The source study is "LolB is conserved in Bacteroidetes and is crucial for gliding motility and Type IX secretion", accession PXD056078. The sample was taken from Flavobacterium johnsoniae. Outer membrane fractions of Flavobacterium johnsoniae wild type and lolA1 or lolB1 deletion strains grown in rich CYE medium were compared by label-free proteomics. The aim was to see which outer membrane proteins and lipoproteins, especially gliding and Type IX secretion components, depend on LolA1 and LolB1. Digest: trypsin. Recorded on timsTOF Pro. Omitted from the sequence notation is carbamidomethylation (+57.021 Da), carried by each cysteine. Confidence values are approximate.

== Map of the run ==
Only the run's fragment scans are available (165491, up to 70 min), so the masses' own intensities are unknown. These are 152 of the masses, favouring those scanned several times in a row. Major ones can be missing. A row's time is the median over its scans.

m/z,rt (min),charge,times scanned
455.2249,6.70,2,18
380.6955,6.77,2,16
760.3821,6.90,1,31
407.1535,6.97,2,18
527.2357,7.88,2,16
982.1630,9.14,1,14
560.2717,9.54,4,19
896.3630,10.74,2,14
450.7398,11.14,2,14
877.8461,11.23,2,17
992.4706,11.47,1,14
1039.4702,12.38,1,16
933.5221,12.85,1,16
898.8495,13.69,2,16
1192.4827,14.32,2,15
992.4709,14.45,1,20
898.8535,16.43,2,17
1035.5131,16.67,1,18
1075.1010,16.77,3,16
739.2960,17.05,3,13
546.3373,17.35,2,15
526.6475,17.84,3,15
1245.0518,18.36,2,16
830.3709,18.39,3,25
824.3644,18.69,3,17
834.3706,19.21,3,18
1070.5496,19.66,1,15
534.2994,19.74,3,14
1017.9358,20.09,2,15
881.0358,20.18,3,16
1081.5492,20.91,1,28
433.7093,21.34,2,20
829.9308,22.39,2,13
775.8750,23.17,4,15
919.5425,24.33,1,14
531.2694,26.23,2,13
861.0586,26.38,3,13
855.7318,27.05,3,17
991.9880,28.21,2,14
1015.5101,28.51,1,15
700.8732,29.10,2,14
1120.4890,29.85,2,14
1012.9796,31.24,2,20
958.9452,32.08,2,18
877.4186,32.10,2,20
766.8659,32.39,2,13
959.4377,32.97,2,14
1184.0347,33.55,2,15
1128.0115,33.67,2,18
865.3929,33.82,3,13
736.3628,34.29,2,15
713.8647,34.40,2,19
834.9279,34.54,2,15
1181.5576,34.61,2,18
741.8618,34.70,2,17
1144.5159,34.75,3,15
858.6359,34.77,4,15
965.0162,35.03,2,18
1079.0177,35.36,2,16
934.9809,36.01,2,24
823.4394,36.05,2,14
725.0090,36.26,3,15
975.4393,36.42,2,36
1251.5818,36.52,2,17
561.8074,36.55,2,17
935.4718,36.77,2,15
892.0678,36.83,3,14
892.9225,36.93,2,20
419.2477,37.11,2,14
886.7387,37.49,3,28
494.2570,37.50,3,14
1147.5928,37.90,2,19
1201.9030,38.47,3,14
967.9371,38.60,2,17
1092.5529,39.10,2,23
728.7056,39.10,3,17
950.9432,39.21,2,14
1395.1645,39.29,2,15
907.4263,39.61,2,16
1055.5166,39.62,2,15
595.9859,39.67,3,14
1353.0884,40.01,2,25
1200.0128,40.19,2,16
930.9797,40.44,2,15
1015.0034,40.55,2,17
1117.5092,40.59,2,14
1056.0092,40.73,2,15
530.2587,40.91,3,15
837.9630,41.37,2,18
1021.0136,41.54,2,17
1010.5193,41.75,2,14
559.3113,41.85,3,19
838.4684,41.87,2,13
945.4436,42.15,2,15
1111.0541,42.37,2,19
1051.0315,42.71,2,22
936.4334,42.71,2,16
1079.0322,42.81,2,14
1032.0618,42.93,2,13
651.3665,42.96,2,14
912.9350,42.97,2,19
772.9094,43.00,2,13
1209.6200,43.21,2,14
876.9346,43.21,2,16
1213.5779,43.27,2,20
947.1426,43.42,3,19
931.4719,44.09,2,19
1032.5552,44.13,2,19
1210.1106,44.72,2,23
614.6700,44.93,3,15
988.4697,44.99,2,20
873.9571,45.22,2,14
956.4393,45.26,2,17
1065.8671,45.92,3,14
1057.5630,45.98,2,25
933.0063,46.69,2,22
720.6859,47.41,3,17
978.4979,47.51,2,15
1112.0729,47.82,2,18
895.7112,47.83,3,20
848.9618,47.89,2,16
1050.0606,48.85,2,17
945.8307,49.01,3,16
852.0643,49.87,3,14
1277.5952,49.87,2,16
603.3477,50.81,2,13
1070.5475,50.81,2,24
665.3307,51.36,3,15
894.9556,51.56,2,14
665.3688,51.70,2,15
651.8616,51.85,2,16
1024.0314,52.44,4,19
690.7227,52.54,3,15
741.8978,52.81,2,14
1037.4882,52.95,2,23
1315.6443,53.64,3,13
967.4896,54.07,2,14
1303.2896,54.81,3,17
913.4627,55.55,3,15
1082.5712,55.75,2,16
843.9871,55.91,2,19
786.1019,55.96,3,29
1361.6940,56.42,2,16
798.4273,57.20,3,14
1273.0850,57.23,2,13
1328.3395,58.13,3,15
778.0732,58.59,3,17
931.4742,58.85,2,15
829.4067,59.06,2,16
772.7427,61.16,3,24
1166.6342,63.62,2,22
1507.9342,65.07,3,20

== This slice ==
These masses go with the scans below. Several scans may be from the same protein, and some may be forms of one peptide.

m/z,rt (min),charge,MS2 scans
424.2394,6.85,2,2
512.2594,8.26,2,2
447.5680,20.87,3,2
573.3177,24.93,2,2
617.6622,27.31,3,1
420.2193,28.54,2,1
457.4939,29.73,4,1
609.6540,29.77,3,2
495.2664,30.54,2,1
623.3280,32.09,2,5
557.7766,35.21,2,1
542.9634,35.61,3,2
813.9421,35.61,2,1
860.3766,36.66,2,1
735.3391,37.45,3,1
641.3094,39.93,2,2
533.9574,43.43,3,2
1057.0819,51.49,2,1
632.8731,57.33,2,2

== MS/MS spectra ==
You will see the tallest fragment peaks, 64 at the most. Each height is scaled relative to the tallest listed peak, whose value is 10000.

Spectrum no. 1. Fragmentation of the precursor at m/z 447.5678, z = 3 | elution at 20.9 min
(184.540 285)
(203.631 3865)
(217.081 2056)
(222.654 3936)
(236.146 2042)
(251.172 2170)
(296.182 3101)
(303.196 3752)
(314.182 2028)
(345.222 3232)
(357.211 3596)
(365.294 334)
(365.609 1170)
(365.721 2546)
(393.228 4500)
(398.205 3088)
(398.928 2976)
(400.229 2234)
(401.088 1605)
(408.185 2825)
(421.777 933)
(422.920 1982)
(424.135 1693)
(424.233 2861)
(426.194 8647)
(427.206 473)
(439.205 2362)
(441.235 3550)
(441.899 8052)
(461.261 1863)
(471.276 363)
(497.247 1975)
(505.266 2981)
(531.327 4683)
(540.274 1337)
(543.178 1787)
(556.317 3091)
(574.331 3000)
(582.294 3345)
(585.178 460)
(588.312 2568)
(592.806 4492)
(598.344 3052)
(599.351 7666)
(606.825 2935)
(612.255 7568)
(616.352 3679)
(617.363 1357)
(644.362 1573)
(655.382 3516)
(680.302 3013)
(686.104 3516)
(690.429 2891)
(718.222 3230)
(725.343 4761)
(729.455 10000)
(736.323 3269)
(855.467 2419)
Fragment ions: none made
Possible sequences: unidentified

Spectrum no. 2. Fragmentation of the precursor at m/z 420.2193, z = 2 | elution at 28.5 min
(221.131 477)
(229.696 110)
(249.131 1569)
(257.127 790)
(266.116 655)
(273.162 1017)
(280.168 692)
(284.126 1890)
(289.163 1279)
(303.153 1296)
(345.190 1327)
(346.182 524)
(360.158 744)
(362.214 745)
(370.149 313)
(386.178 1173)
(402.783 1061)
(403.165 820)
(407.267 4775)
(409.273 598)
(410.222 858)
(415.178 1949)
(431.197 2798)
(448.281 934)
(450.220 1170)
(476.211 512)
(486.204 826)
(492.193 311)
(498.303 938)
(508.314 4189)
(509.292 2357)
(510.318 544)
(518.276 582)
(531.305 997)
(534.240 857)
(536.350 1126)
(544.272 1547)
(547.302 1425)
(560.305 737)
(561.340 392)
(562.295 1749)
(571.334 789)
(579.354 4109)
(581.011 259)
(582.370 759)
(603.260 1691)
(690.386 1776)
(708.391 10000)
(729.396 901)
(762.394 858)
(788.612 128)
Fragment ions: 407.27 y3, 508.31 y4, 579.35 y5, 708.39 y6, 561.34 y5-18, 690.39 y6-18, 346.18 y6-17^2
Possible sequences:
1) MEATFLK (confidence 0.98)
Source protein: Nicotinate phosphoribosyltransferase (pncB, A0A1M5P343)

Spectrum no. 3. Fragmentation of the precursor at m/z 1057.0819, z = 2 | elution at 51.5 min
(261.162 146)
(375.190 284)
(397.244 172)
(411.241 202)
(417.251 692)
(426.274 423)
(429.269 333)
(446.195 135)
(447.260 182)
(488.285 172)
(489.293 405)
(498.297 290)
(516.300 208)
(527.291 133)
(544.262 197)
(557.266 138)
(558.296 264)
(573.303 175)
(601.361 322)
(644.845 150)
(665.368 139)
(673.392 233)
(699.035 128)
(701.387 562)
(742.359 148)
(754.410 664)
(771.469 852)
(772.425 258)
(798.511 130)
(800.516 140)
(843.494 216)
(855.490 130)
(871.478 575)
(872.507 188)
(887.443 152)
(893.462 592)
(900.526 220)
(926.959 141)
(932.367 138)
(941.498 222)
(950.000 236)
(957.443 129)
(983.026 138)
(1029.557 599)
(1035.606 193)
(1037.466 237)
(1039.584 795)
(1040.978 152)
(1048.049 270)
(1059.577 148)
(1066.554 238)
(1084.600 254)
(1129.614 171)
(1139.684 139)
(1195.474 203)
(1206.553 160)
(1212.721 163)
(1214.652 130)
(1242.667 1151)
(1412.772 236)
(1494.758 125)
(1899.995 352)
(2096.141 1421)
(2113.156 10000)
Fragment ions: 417.25 y3, 488.29 y4, 601.36 y5, 771.47 y7, 900.53 y8, 1029.56 y9, 1242.67 y11, 1412.77 y13, 893.46 y17^2, 950.00 y18^2, 429.27 b4, 516.30 b5, 701.39 b7, 772.43 b8, 871.48 b9, 1084.60 b11, 941.50 y18-17^2, 498.30 b5-18, 754.41 b8-18, 1494.76 b15-18, 843.49 a9, 2113.16 p
Possible sequences:
1) TILTSGQAVNVEEGILALER (confidence 0.99)
Source protein: PF03932 family protein CutC (cutC, A0A1M7DJU1)

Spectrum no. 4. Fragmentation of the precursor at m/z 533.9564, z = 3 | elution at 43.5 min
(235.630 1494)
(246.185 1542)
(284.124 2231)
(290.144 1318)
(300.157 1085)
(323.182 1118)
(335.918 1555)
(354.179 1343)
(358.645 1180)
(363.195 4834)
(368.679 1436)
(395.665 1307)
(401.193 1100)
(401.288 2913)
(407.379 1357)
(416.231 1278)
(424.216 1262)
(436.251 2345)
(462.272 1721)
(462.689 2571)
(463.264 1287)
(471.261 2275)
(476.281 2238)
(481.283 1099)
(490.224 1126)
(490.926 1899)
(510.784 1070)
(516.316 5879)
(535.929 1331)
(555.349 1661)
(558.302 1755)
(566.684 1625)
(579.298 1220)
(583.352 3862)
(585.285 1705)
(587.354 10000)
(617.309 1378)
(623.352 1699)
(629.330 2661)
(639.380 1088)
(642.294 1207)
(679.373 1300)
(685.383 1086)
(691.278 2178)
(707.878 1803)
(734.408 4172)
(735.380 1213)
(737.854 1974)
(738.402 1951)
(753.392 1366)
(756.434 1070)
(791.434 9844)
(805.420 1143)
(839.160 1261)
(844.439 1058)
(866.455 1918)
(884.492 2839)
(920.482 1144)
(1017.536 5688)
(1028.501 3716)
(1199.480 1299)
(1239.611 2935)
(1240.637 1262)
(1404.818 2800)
Fragment ions: 401.29 y3, 516.32 y4, 587.35 y5, 734.41 y6, 791.43 y7, 920.48 y8, 1017.54 y9, 707.88 y12^2, 323.18 b3, 866.46 b8, 284.12 internal-PEG, 300.16 internal-ADL
Possible sequences:
1) GKHIFPEGFADLLR (confidence 0.99)
Source protein: Nicotinate phosphoribosyltransferase (pncB, A0A1M5P343)

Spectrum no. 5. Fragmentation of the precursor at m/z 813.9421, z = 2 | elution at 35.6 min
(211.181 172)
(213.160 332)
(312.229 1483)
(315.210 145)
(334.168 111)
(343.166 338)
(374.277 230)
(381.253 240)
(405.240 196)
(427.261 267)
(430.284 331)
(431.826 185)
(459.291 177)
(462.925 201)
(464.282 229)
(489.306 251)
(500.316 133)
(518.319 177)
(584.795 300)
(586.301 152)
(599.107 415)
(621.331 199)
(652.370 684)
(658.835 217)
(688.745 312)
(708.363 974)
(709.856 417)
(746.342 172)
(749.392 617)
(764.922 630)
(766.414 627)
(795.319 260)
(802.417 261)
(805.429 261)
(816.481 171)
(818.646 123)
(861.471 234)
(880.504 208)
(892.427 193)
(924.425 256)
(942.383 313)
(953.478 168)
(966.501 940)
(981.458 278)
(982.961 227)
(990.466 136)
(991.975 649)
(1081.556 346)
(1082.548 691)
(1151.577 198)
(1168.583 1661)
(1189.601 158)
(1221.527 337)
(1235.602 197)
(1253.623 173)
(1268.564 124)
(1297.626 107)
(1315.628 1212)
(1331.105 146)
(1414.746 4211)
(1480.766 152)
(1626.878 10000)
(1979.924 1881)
Fragment ions: 374.28 y3, 489.31 y4, 652.37 y5, 766.41 y6, 1081.56 y9, 1168.58 y10, 584.80 y10^2, 1315.63 y11, 1414.75 y12, 213.16 b2, 312.23 b3, 459.29 b4, 861.47 b8, 1253.62 b11, 1480.77 b13, 749.39 y6-17, 1151.58 y10-17, 1297.63 y11-18, 1235.60 b11-18, 805.43 p-17^2, 1626.88 p
Possible sequences:
1) VIVFSDSLNYDKVK (confidence 0.99)
Source protein: Nicotinate phosphoribosyltransferase (pncB, A0A1M5P343)

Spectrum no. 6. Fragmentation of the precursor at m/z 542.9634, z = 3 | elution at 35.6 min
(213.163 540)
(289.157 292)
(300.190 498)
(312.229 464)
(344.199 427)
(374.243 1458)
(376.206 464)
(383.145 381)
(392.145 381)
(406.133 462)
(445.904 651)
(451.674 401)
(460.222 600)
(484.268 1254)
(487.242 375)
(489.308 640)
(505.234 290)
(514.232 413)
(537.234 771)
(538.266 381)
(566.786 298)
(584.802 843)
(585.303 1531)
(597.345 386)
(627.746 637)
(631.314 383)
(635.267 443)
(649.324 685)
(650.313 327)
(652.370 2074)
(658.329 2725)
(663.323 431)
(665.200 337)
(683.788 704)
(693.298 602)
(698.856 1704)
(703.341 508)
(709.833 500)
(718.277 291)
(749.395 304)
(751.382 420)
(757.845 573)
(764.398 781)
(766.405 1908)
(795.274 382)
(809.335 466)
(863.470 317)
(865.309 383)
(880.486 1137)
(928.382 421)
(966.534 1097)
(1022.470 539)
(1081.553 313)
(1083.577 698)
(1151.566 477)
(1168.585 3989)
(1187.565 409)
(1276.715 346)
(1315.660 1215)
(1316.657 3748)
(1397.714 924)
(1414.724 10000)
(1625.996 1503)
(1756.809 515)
The same neutral mass as scan 5, in a different charge state and at about the same time. Shared peaks include that scan's b3, y4, y5, y6, y9, y10, y10^2 and y12.
Fragment ions: 489.31 y4, 652.37 y5, 766.41 y6, 966.53 y8, 1081.55 y9, 1168.59 y10, 584.80 y10^2, 1315.66 y11, 658.33 y11^2, 1414.72 y12, 764.40 y13^2, 213.16 b2, 312.23 b3, 749.40 y6-17, 1151.57 y10-17, 649.32 y11-18^2, 1397.71 y12-17, 698.86 y12-18^2
Possible sequences:
1) VIVFSDSLNYDKVK (confidence 0.99)
Source protein: Nicotinate phosphoribosyltransferase (pncB, A0A1M5P343)

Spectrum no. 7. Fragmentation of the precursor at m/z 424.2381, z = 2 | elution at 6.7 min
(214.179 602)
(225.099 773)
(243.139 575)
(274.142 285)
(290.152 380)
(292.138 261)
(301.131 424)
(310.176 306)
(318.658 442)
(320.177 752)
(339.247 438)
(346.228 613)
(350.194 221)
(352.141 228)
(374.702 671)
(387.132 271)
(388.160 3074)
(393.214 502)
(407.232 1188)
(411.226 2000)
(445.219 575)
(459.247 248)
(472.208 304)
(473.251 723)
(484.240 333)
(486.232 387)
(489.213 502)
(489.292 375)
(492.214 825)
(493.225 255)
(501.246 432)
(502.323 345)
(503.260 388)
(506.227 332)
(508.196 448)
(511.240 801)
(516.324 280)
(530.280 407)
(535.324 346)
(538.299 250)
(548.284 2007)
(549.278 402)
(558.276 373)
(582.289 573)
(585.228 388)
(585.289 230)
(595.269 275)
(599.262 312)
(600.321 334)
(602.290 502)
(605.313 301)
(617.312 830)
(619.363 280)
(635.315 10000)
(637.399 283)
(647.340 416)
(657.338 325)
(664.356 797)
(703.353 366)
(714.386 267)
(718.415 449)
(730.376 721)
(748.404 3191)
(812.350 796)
Fragment ions: 411.23 y3, 548.28 y4, 635.32 y5, 748.40 y6, 374.70 y6^2, 600.32 b5, 393.21 y3-18, 530.28 y4-18, 617.31 y5-18, 730.38 y6-18, 225.10 internal-SH, 301.13 internal-HY, 388.16 internal-SHY, 489.21 internal-SHYT, 501.25 internal-ISHY
Possible sequences:
1) VISHYTK (confidence 0.99)
Source protein: Nicotinate phosphoribosyltransferase (pncB, A0A1M5P343)

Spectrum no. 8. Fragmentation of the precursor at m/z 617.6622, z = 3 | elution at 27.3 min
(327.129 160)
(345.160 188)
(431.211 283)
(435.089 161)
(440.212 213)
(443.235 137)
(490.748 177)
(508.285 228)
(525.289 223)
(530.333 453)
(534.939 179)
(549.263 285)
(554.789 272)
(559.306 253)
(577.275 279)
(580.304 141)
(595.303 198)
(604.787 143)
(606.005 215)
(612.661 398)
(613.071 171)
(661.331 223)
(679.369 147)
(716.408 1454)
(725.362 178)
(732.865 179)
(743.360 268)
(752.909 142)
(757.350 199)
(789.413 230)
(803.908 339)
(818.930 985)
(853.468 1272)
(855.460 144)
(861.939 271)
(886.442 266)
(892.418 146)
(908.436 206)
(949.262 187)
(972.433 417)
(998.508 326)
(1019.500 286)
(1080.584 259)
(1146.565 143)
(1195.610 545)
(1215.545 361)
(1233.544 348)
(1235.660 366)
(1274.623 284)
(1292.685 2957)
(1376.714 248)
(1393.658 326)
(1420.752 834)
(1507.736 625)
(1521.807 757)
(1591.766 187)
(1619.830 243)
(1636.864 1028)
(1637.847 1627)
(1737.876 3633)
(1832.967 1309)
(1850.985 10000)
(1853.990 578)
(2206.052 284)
Fragment ions: 530.33 y5, 716.41 y6, 853.47 y7, 1080.58 y9, 1195.61 y10, 1292.69 y11, 1420.75 y12, 1521.81 y13, 1636.86 y14, 818.93 y14^2, 1737.88 y15, 431.21 b4, 559.31 b5, 998.51 b9, 661.33 b11^2, 725.36 b12^2, 752.91 y13-17^2, 1619.83 y14-17, 490.75 b9-18^2, 327.13 internal-PDN, 440.21 internal-PDNI, 577.28 internal-PDNIH
Possible sequences:
1) LTDTKPDNIHWQGVVK (confidence 0.99)
Source protein: Nicotinate phosphoribosyltransferase (pncB, A0A1M5P343)

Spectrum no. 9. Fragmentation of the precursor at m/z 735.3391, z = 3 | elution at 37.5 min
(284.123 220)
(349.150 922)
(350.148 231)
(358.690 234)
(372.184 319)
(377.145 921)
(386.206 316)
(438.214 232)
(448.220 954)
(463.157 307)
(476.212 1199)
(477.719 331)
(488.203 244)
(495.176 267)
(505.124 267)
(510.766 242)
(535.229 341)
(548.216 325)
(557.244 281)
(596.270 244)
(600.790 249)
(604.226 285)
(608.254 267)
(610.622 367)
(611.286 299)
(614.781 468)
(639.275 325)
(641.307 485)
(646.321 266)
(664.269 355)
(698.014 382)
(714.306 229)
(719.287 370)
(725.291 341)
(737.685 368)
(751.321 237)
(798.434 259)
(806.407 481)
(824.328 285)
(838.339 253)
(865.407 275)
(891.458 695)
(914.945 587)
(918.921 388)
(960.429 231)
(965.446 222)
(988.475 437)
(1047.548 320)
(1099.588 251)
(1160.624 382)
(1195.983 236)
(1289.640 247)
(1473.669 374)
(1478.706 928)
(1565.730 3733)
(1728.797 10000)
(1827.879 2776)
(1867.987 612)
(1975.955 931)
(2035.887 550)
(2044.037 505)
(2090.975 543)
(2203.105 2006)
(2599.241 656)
Fragment ions: 891.46 y7, 1478.71 y12, 1565.73 y13, 1728.80 y14, 1827.88 y15, 377.15 b4, 476.21 b5, 639.28 b6, 349.15 a4, 448.22 a5, 372.18 internal-KQD
Possible sequences:
1) GGDFVYSDEELTEMKQDIK (confidence 0.90)
Source protein: PF03932 family protein CutC (cutC, A0A1M7DJU1)

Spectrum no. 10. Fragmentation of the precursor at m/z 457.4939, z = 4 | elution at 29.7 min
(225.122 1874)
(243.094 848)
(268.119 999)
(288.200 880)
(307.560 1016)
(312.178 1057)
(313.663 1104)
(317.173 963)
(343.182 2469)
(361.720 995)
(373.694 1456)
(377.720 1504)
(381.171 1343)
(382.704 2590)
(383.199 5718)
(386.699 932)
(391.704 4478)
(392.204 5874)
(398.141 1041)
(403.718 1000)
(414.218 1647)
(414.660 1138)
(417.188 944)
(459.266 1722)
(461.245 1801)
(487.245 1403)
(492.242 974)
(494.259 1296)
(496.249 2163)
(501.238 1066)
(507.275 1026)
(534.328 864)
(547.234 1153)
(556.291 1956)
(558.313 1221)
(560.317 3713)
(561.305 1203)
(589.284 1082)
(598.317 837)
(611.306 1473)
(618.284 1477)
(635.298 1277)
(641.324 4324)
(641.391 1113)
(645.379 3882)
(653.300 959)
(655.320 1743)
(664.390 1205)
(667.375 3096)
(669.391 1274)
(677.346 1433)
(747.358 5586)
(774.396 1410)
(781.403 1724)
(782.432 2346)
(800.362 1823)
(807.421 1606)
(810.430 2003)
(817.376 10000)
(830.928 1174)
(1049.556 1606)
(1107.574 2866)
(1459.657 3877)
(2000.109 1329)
Fragment ions: 312.18 y2, 817.38 y6, 343.18 y8^3, 800.36 y6-17, 225.12 b2-18, 461.25 b4-18, 645.38 b6-18, 782.43 b7-18
Possible sequences:
1) ELVHLAHPLPCTFHR (confidence 0.60)
Source protein: PF03932 family protein CutC (cutC, A0A1M7DJU1), if the peptide is right

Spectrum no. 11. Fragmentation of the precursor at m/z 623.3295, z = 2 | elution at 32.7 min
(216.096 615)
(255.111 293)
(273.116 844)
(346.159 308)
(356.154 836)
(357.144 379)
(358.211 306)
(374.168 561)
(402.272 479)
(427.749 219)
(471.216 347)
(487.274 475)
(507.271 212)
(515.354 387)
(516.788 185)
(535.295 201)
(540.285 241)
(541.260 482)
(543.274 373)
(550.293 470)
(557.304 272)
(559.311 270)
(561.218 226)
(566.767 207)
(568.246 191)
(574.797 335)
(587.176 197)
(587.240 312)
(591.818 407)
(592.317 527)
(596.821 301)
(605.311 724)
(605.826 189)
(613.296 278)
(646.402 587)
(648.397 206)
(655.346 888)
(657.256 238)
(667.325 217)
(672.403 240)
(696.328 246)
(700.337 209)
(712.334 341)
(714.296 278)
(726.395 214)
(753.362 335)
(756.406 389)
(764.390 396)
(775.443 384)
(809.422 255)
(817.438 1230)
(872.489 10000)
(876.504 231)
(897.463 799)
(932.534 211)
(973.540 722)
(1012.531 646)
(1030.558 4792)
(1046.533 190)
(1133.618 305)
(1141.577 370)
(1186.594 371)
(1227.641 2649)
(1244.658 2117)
Fragment ions: 402.27 y4, 515.35 y5, 646.40 y6, 775.44 y7, 872.49 y8, 973.54 y9, 487.27 y9^2, 1030.56 y10, 216.10 b2, 273.12 b3, 374.17 b4, 471.22 b5, 427.75 y8-18^2, 1012.53 y10-18, 507.27 y10-17^2, 557.30 y11-18^2, 255.11 b3-18, 356.15 b4-18, 357.14 b4-17, 655.35 internal-PEMIAL
Possible sequences:
1) NTGTPEMIALAK (confidence 0.99)
Source protein: Nicotinate phosphoribosyltransferase (pncB, A0A1M5P343)

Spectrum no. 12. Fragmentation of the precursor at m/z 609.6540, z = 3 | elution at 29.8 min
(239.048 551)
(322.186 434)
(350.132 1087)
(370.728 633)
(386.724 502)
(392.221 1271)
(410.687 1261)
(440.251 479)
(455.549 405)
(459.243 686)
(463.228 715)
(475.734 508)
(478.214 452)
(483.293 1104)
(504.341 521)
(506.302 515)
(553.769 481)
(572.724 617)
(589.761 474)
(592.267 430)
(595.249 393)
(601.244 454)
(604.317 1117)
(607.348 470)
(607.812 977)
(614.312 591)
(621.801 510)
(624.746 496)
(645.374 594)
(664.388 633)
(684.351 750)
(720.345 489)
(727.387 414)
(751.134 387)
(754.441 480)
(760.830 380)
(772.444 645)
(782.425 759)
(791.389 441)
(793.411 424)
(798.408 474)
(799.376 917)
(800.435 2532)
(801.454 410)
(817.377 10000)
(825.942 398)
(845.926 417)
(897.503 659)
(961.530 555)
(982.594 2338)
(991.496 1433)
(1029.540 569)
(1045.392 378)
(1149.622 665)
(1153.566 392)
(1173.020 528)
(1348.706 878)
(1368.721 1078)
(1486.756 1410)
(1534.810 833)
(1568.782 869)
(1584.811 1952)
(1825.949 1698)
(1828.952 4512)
Fragment ions: 459.24 y3, 817.38 y6, 1348.71 y11, 1584.81 y13, 800.44 b7, 897.50 b8, 1368.72 b12, 799.38 y6-18, 645.37 b6-18, 782.43 b7-18, 440.25 b8-18^2, 772.44 a7, 322.19 internal-HLA
Possible sequences:
1) ELVHLAHPLPCTFHR (confidence 0.90)
Source protein: PF03932 family protein CutC (cutC, A0A1M7DJU1)

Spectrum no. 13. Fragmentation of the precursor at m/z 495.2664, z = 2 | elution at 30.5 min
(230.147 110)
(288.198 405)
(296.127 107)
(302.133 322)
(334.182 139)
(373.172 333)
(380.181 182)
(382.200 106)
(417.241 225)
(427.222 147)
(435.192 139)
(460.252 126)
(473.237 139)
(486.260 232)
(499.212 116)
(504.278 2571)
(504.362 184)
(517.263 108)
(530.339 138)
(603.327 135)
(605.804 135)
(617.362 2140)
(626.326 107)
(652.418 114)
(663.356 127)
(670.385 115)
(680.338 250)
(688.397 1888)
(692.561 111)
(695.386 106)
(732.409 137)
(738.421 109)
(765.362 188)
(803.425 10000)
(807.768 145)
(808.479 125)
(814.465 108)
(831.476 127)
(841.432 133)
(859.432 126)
Fragment ions: 417.24 y3, 504.28 y4, 617.36 y5, 688.40 y6, 803.43 y7, 302.13 b3, 373.17 b4, 486.26 b5, 670.39 y6-18
Possible sequences:
1) SVDALSELR (confidence 0.99)
Source protein: Nicotinate phosphoribosyltransferase (pncB, A0A1M5P343)

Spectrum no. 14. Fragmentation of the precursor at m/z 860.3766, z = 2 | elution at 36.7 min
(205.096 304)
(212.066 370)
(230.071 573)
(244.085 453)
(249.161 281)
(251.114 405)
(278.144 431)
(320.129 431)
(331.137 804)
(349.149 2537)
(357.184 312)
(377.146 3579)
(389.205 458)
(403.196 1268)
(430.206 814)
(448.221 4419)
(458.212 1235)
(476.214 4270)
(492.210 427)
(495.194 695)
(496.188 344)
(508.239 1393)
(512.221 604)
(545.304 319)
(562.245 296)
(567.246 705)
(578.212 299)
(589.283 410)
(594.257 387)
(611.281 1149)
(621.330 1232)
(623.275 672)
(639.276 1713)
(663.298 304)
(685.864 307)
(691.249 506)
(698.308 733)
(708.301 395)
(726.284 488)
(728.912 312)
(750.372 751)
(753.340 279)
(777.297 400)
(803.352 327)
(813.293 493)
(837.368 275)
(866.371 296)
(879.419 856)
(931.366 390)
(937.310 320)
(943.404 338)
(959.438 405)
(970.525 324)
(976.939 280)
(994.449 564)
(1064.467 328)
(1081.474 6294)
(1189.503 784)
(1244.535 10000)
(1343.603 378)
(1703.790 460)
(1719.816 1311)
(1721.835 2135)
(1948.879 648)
Compared with scan 9, this peptide measures about 484.26 Da lighter. Recurring here: scan 9's b4, b5 and b6. Moved by the same mass: scan 9's y12 to 994.45 (y8 here), y13 to 1081.47 (y9 here), y14 to 1244.54 (y10 here), y15 to 1343.60 (y11 here).
Fragment ions: 508.24 y4, 621.33 y5, 750.37 y6, 879.42 y7, 994.45 y8, 1081.47 y9, 1244.54 y10, 1343.60 y11, 803.35 y13^2, 377.15 b4, 476.21 b5, 639.28 b6, 663.30 y11-18^2, 212.07 b3-18, 708.30 b7-18, 349.15 a4, 448.22 a5, 611.28 a6
Possible sequences:
1) GGDFVYSDEELTEMK (confidence 0.99)
Source protein: PF03932 family protein CutC (cutC, A0A1M7DJU1)

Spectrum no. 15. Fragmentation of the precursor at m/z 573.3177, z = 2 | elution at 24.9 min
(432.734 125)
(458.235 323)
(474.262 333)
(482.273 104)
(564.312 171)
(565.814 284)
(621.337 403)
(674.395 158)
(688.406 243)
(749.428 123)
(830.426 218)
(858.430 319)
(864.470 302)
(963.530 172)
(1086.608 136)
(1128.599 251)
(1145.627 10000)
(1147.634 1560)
Fragment ions: 688.41 y6, 458.24 b4, 858.43 b8, 564.31 p-18^2, 1145.63 p
Possible sequences:
1) RSVDALSELR (confidence 0.60)
Source protein: Nicotinate phosphoribosyltransferase (pncB, A0A1M5P343), if the peptide is right

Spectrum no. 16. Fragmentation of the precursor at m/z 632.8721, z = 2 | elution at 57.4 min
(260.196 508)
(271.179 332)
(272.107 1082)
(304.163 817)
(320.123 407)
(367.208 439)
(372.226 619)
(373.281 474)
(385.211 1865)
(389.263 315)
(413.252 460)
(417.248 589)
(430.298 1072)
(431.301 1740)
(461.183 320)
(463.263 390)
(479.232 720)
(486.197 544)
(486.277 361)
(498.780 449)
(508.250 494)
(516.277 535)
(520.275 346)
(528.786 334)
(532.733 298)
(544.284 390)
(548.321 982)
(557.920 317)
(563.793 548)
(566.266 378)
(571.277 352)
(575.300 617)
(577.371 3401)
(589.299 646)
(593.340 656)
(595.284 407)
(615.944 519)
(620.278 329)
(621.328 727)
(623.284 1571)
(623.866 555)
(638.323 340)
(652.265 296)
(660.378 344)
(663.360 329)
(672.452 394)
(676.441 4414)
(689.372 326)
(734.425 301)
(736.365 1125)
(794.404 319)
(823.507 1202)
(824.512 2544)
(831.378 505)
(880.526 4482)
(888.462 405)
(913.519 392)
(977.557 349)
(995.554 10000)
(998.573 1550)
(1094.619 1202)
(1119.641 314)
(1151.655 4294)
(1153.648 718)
Fragment ions: 260.20 y2, 373.28 y3, 430.30 y4, 577.37 y5, 676.44 y6, 823.51 y7, 880.53 y8, 995.55 y9, 1094.62 y10, 1151.66 y11, 385.21 b4, 589.30 b6, 977.56 y9-18, 571.28 b6-18, 623.87 p-18^2, 304.16 internal-GFV, 320.12 internal-DGF, 417.25 internal-VFGI
Possible sequences:
1) LGVDGFVFGILK (confidence 0.99)
Source protein: PF03932 family protein CutC (cutC, A0A1M7DJU1)

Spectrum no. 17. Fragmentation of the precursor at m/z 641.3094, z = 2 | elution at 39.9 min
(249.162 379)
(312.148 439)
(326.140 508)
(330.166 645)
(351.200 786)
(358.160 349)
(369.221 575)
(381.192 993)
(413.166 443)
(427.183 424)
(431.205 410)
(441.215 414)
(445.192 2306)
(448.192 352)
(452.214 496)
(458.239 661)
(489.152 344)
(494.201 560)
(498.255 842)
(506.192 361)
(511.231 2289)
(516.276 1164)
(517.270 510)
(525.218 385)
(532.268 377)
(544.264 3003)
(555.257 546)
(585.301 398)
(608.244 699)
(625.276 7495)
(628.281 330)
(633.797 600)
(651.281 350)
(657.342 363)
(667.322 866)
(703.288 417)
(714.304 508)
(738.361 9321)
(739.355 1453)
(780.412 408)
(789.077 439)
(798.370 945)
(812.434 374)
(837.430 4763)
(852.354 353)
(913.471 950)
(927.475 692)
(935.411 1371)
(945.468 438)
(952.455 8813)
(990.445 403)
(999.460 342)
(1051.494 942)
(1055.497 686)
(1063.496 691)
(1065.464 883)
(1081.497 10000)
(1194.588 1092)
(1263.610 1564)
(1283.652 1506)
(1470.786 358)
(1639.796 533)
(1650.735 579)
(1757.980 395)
Fragment ions: 351.20 y3, 511.23 y4, 625.28 y5, 738.36 y6, 837.43 y7, 952.46 y8, 1081.50 y9, 1194.59 y10, 330.17 b3, 445.19 b4, 544.26 b5, 657.34 b6, 494.20 y4-17, 608.24 y5-17, 1063.50 y9-18, 427.18 b4-18, 358.16 internal-LED
Possible sequences:
1) SLEDVINCGFK (confidence 0.99)
Source protein: PF03932 family protein CutC (cutC, A0A1M7DJU1)

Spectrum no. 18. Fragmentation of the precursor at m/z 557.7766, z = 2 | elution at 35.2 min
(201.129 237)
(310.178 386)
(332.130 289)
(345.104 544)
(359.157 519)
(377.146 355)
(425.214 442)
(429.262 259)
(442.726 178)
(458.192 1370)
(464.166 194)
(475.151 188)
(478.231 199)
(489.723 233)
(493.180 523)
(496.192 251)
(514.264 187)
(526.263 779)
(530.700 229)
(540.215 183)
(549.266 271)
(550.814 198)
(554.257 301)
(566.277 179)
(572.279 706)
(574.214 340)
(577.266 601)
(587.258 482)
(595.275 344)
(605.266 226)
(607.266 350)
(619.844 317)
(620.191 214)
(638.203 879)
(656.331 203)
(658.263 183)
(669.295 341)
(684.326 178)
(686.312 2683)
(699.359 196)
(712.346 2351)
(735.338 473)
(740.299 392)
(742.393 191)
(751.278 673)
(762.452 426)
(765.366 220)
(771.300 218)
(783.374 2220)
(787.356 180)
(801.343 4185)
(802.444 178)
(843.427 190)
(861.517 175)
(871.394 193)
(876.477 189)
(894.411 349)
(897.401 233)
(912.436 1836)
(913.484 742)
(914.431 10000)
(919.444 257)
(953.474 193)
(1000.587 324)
Fragment ions: 310.18 y2, 572.28 y4, 686.31 y5, 801.34 y6, 914.43 y7, 514.26 y8^2, 554.26 y4-18, 669.30 y5-17, 897.40 y7-17, 526.26 b5-17, 787.36 b7-18, 549.27 p-17^2, 345.10 internal-DND, 377.15 internal-NDF, 458.19 internal-LDND, 540.22 internal-NDFY
Possible sequences:
1) SILDNDFYK (confidence 0.99)
Source protein: Nicotinate phosphoribosyltransferase (pncB, A0A1M5P343)

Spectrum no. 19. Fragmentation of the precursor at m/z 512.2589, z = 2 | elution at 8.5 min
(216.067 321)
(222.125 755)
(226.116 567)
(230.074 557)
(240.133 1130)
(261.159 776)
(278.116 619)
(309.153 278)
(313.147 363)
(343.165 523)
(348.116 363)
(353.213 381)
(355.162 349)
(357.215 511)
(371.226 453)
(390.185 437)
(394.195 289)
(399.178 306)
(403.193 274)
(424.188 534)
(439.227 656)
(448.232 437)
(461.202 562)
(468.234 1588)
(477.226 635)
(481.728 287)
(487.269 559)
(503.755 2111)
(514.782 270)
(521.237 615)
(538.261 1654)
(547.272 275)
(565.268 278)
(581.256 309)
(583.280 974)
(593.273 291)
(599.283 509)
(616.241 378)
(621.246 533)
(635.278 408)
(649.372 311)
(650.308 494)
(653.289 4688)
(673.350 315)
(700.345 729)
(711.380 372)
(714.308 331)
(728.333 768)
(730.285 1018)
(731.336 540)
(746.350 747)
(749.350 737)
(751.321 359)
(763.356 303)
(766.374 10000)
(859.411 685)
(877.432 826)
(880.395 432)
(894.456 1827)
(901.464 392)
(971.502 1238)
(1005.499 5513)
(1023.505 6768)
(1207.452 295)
Fragment ions: 261.16 y2, 538.26 y4, 653.29 y5, 766.37 y6, 894.46 y7, 371.23 b3, 763.36 b6, 521.24 y4-17, 635.28 y5-18, 749.35 y6-17, 877.43 y7-17, 439.23 y7-17^2, 240.13 b2-18, 353.21 b3-18, 583.28 b5-17, 746.35 b6-17, 859.41 b7-18, 503.76 p-17^2, 1023.51 p, 357.22 internal-KID
Possible sequences:
1) EKIDNYNK (confidence 0.99)
Source protein: Nicotinate phosphoribosyltransferase (pncB, A0A1M5P343)

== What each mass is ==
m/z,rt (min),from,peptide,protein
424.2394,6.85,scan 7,VISHYTK,pncB
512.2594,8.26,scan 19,EKIDNYNK,pncB
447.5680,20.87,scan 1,unknown,-
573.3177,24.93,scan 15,RSVDALSELR (uncertain),"pncB, if the peptide is right"
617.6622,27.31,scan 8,LTDTKPDNIHWQGVVK,pncB
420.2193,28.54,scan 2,MEATFLK,pncB
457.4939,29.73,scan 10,ELVHLAHPLPCTFHR (uncertain),"cutC, if the peptide is right"
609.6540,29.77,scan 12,ELVHLAHPLPCTFHR,cutC
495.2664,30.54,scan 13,SVDALSELR,pncB
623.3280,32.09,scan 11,NTGTPEMIALAK,pncB
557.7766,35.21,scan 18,SILDNDFYK,pncB
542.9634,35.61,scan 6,VIVFSDSLNYDKVK,pncB
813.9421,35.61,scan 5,VIVFSDSLNYDKVK,pncB
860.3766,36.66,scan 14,GGDFVYSDEELTEMK,cutC
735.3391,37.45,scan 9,GGDFVYSDEELTEMKQDIK,cutC
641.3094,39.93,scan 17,SLEDVINCGFK,cutC
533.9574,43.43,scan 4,GKHIFPEGFADLLR,pncB
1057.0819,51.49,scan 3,TILTSGQAVNVEEGILALER,cutC
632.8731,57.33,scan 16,LGVDGFVFGILK,cutC

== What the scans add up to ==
- Scans 2, 4, 5, 6, 7, 8, 11, 13, 18 and 19: 9 peptides of Nicotinate phosphoribosyltransferase (pncB, A0A1M5P343). These scans cover residues 14-29, 53-66, 68-76, 165-172, 301-307, 316-329, 364-379 and 387-398 of its 404 residues. Scan 15 may belong here too.
- Scans 3, 9, 12, 14, 16 and 17: 6 peptides of PF03932 family protein CutC (cutC, A0A1M7DJU1). These scans cover residues 64-82, 87-98, 110-124 and 135-165 of its 223 residues. Scan 10 may belong here too.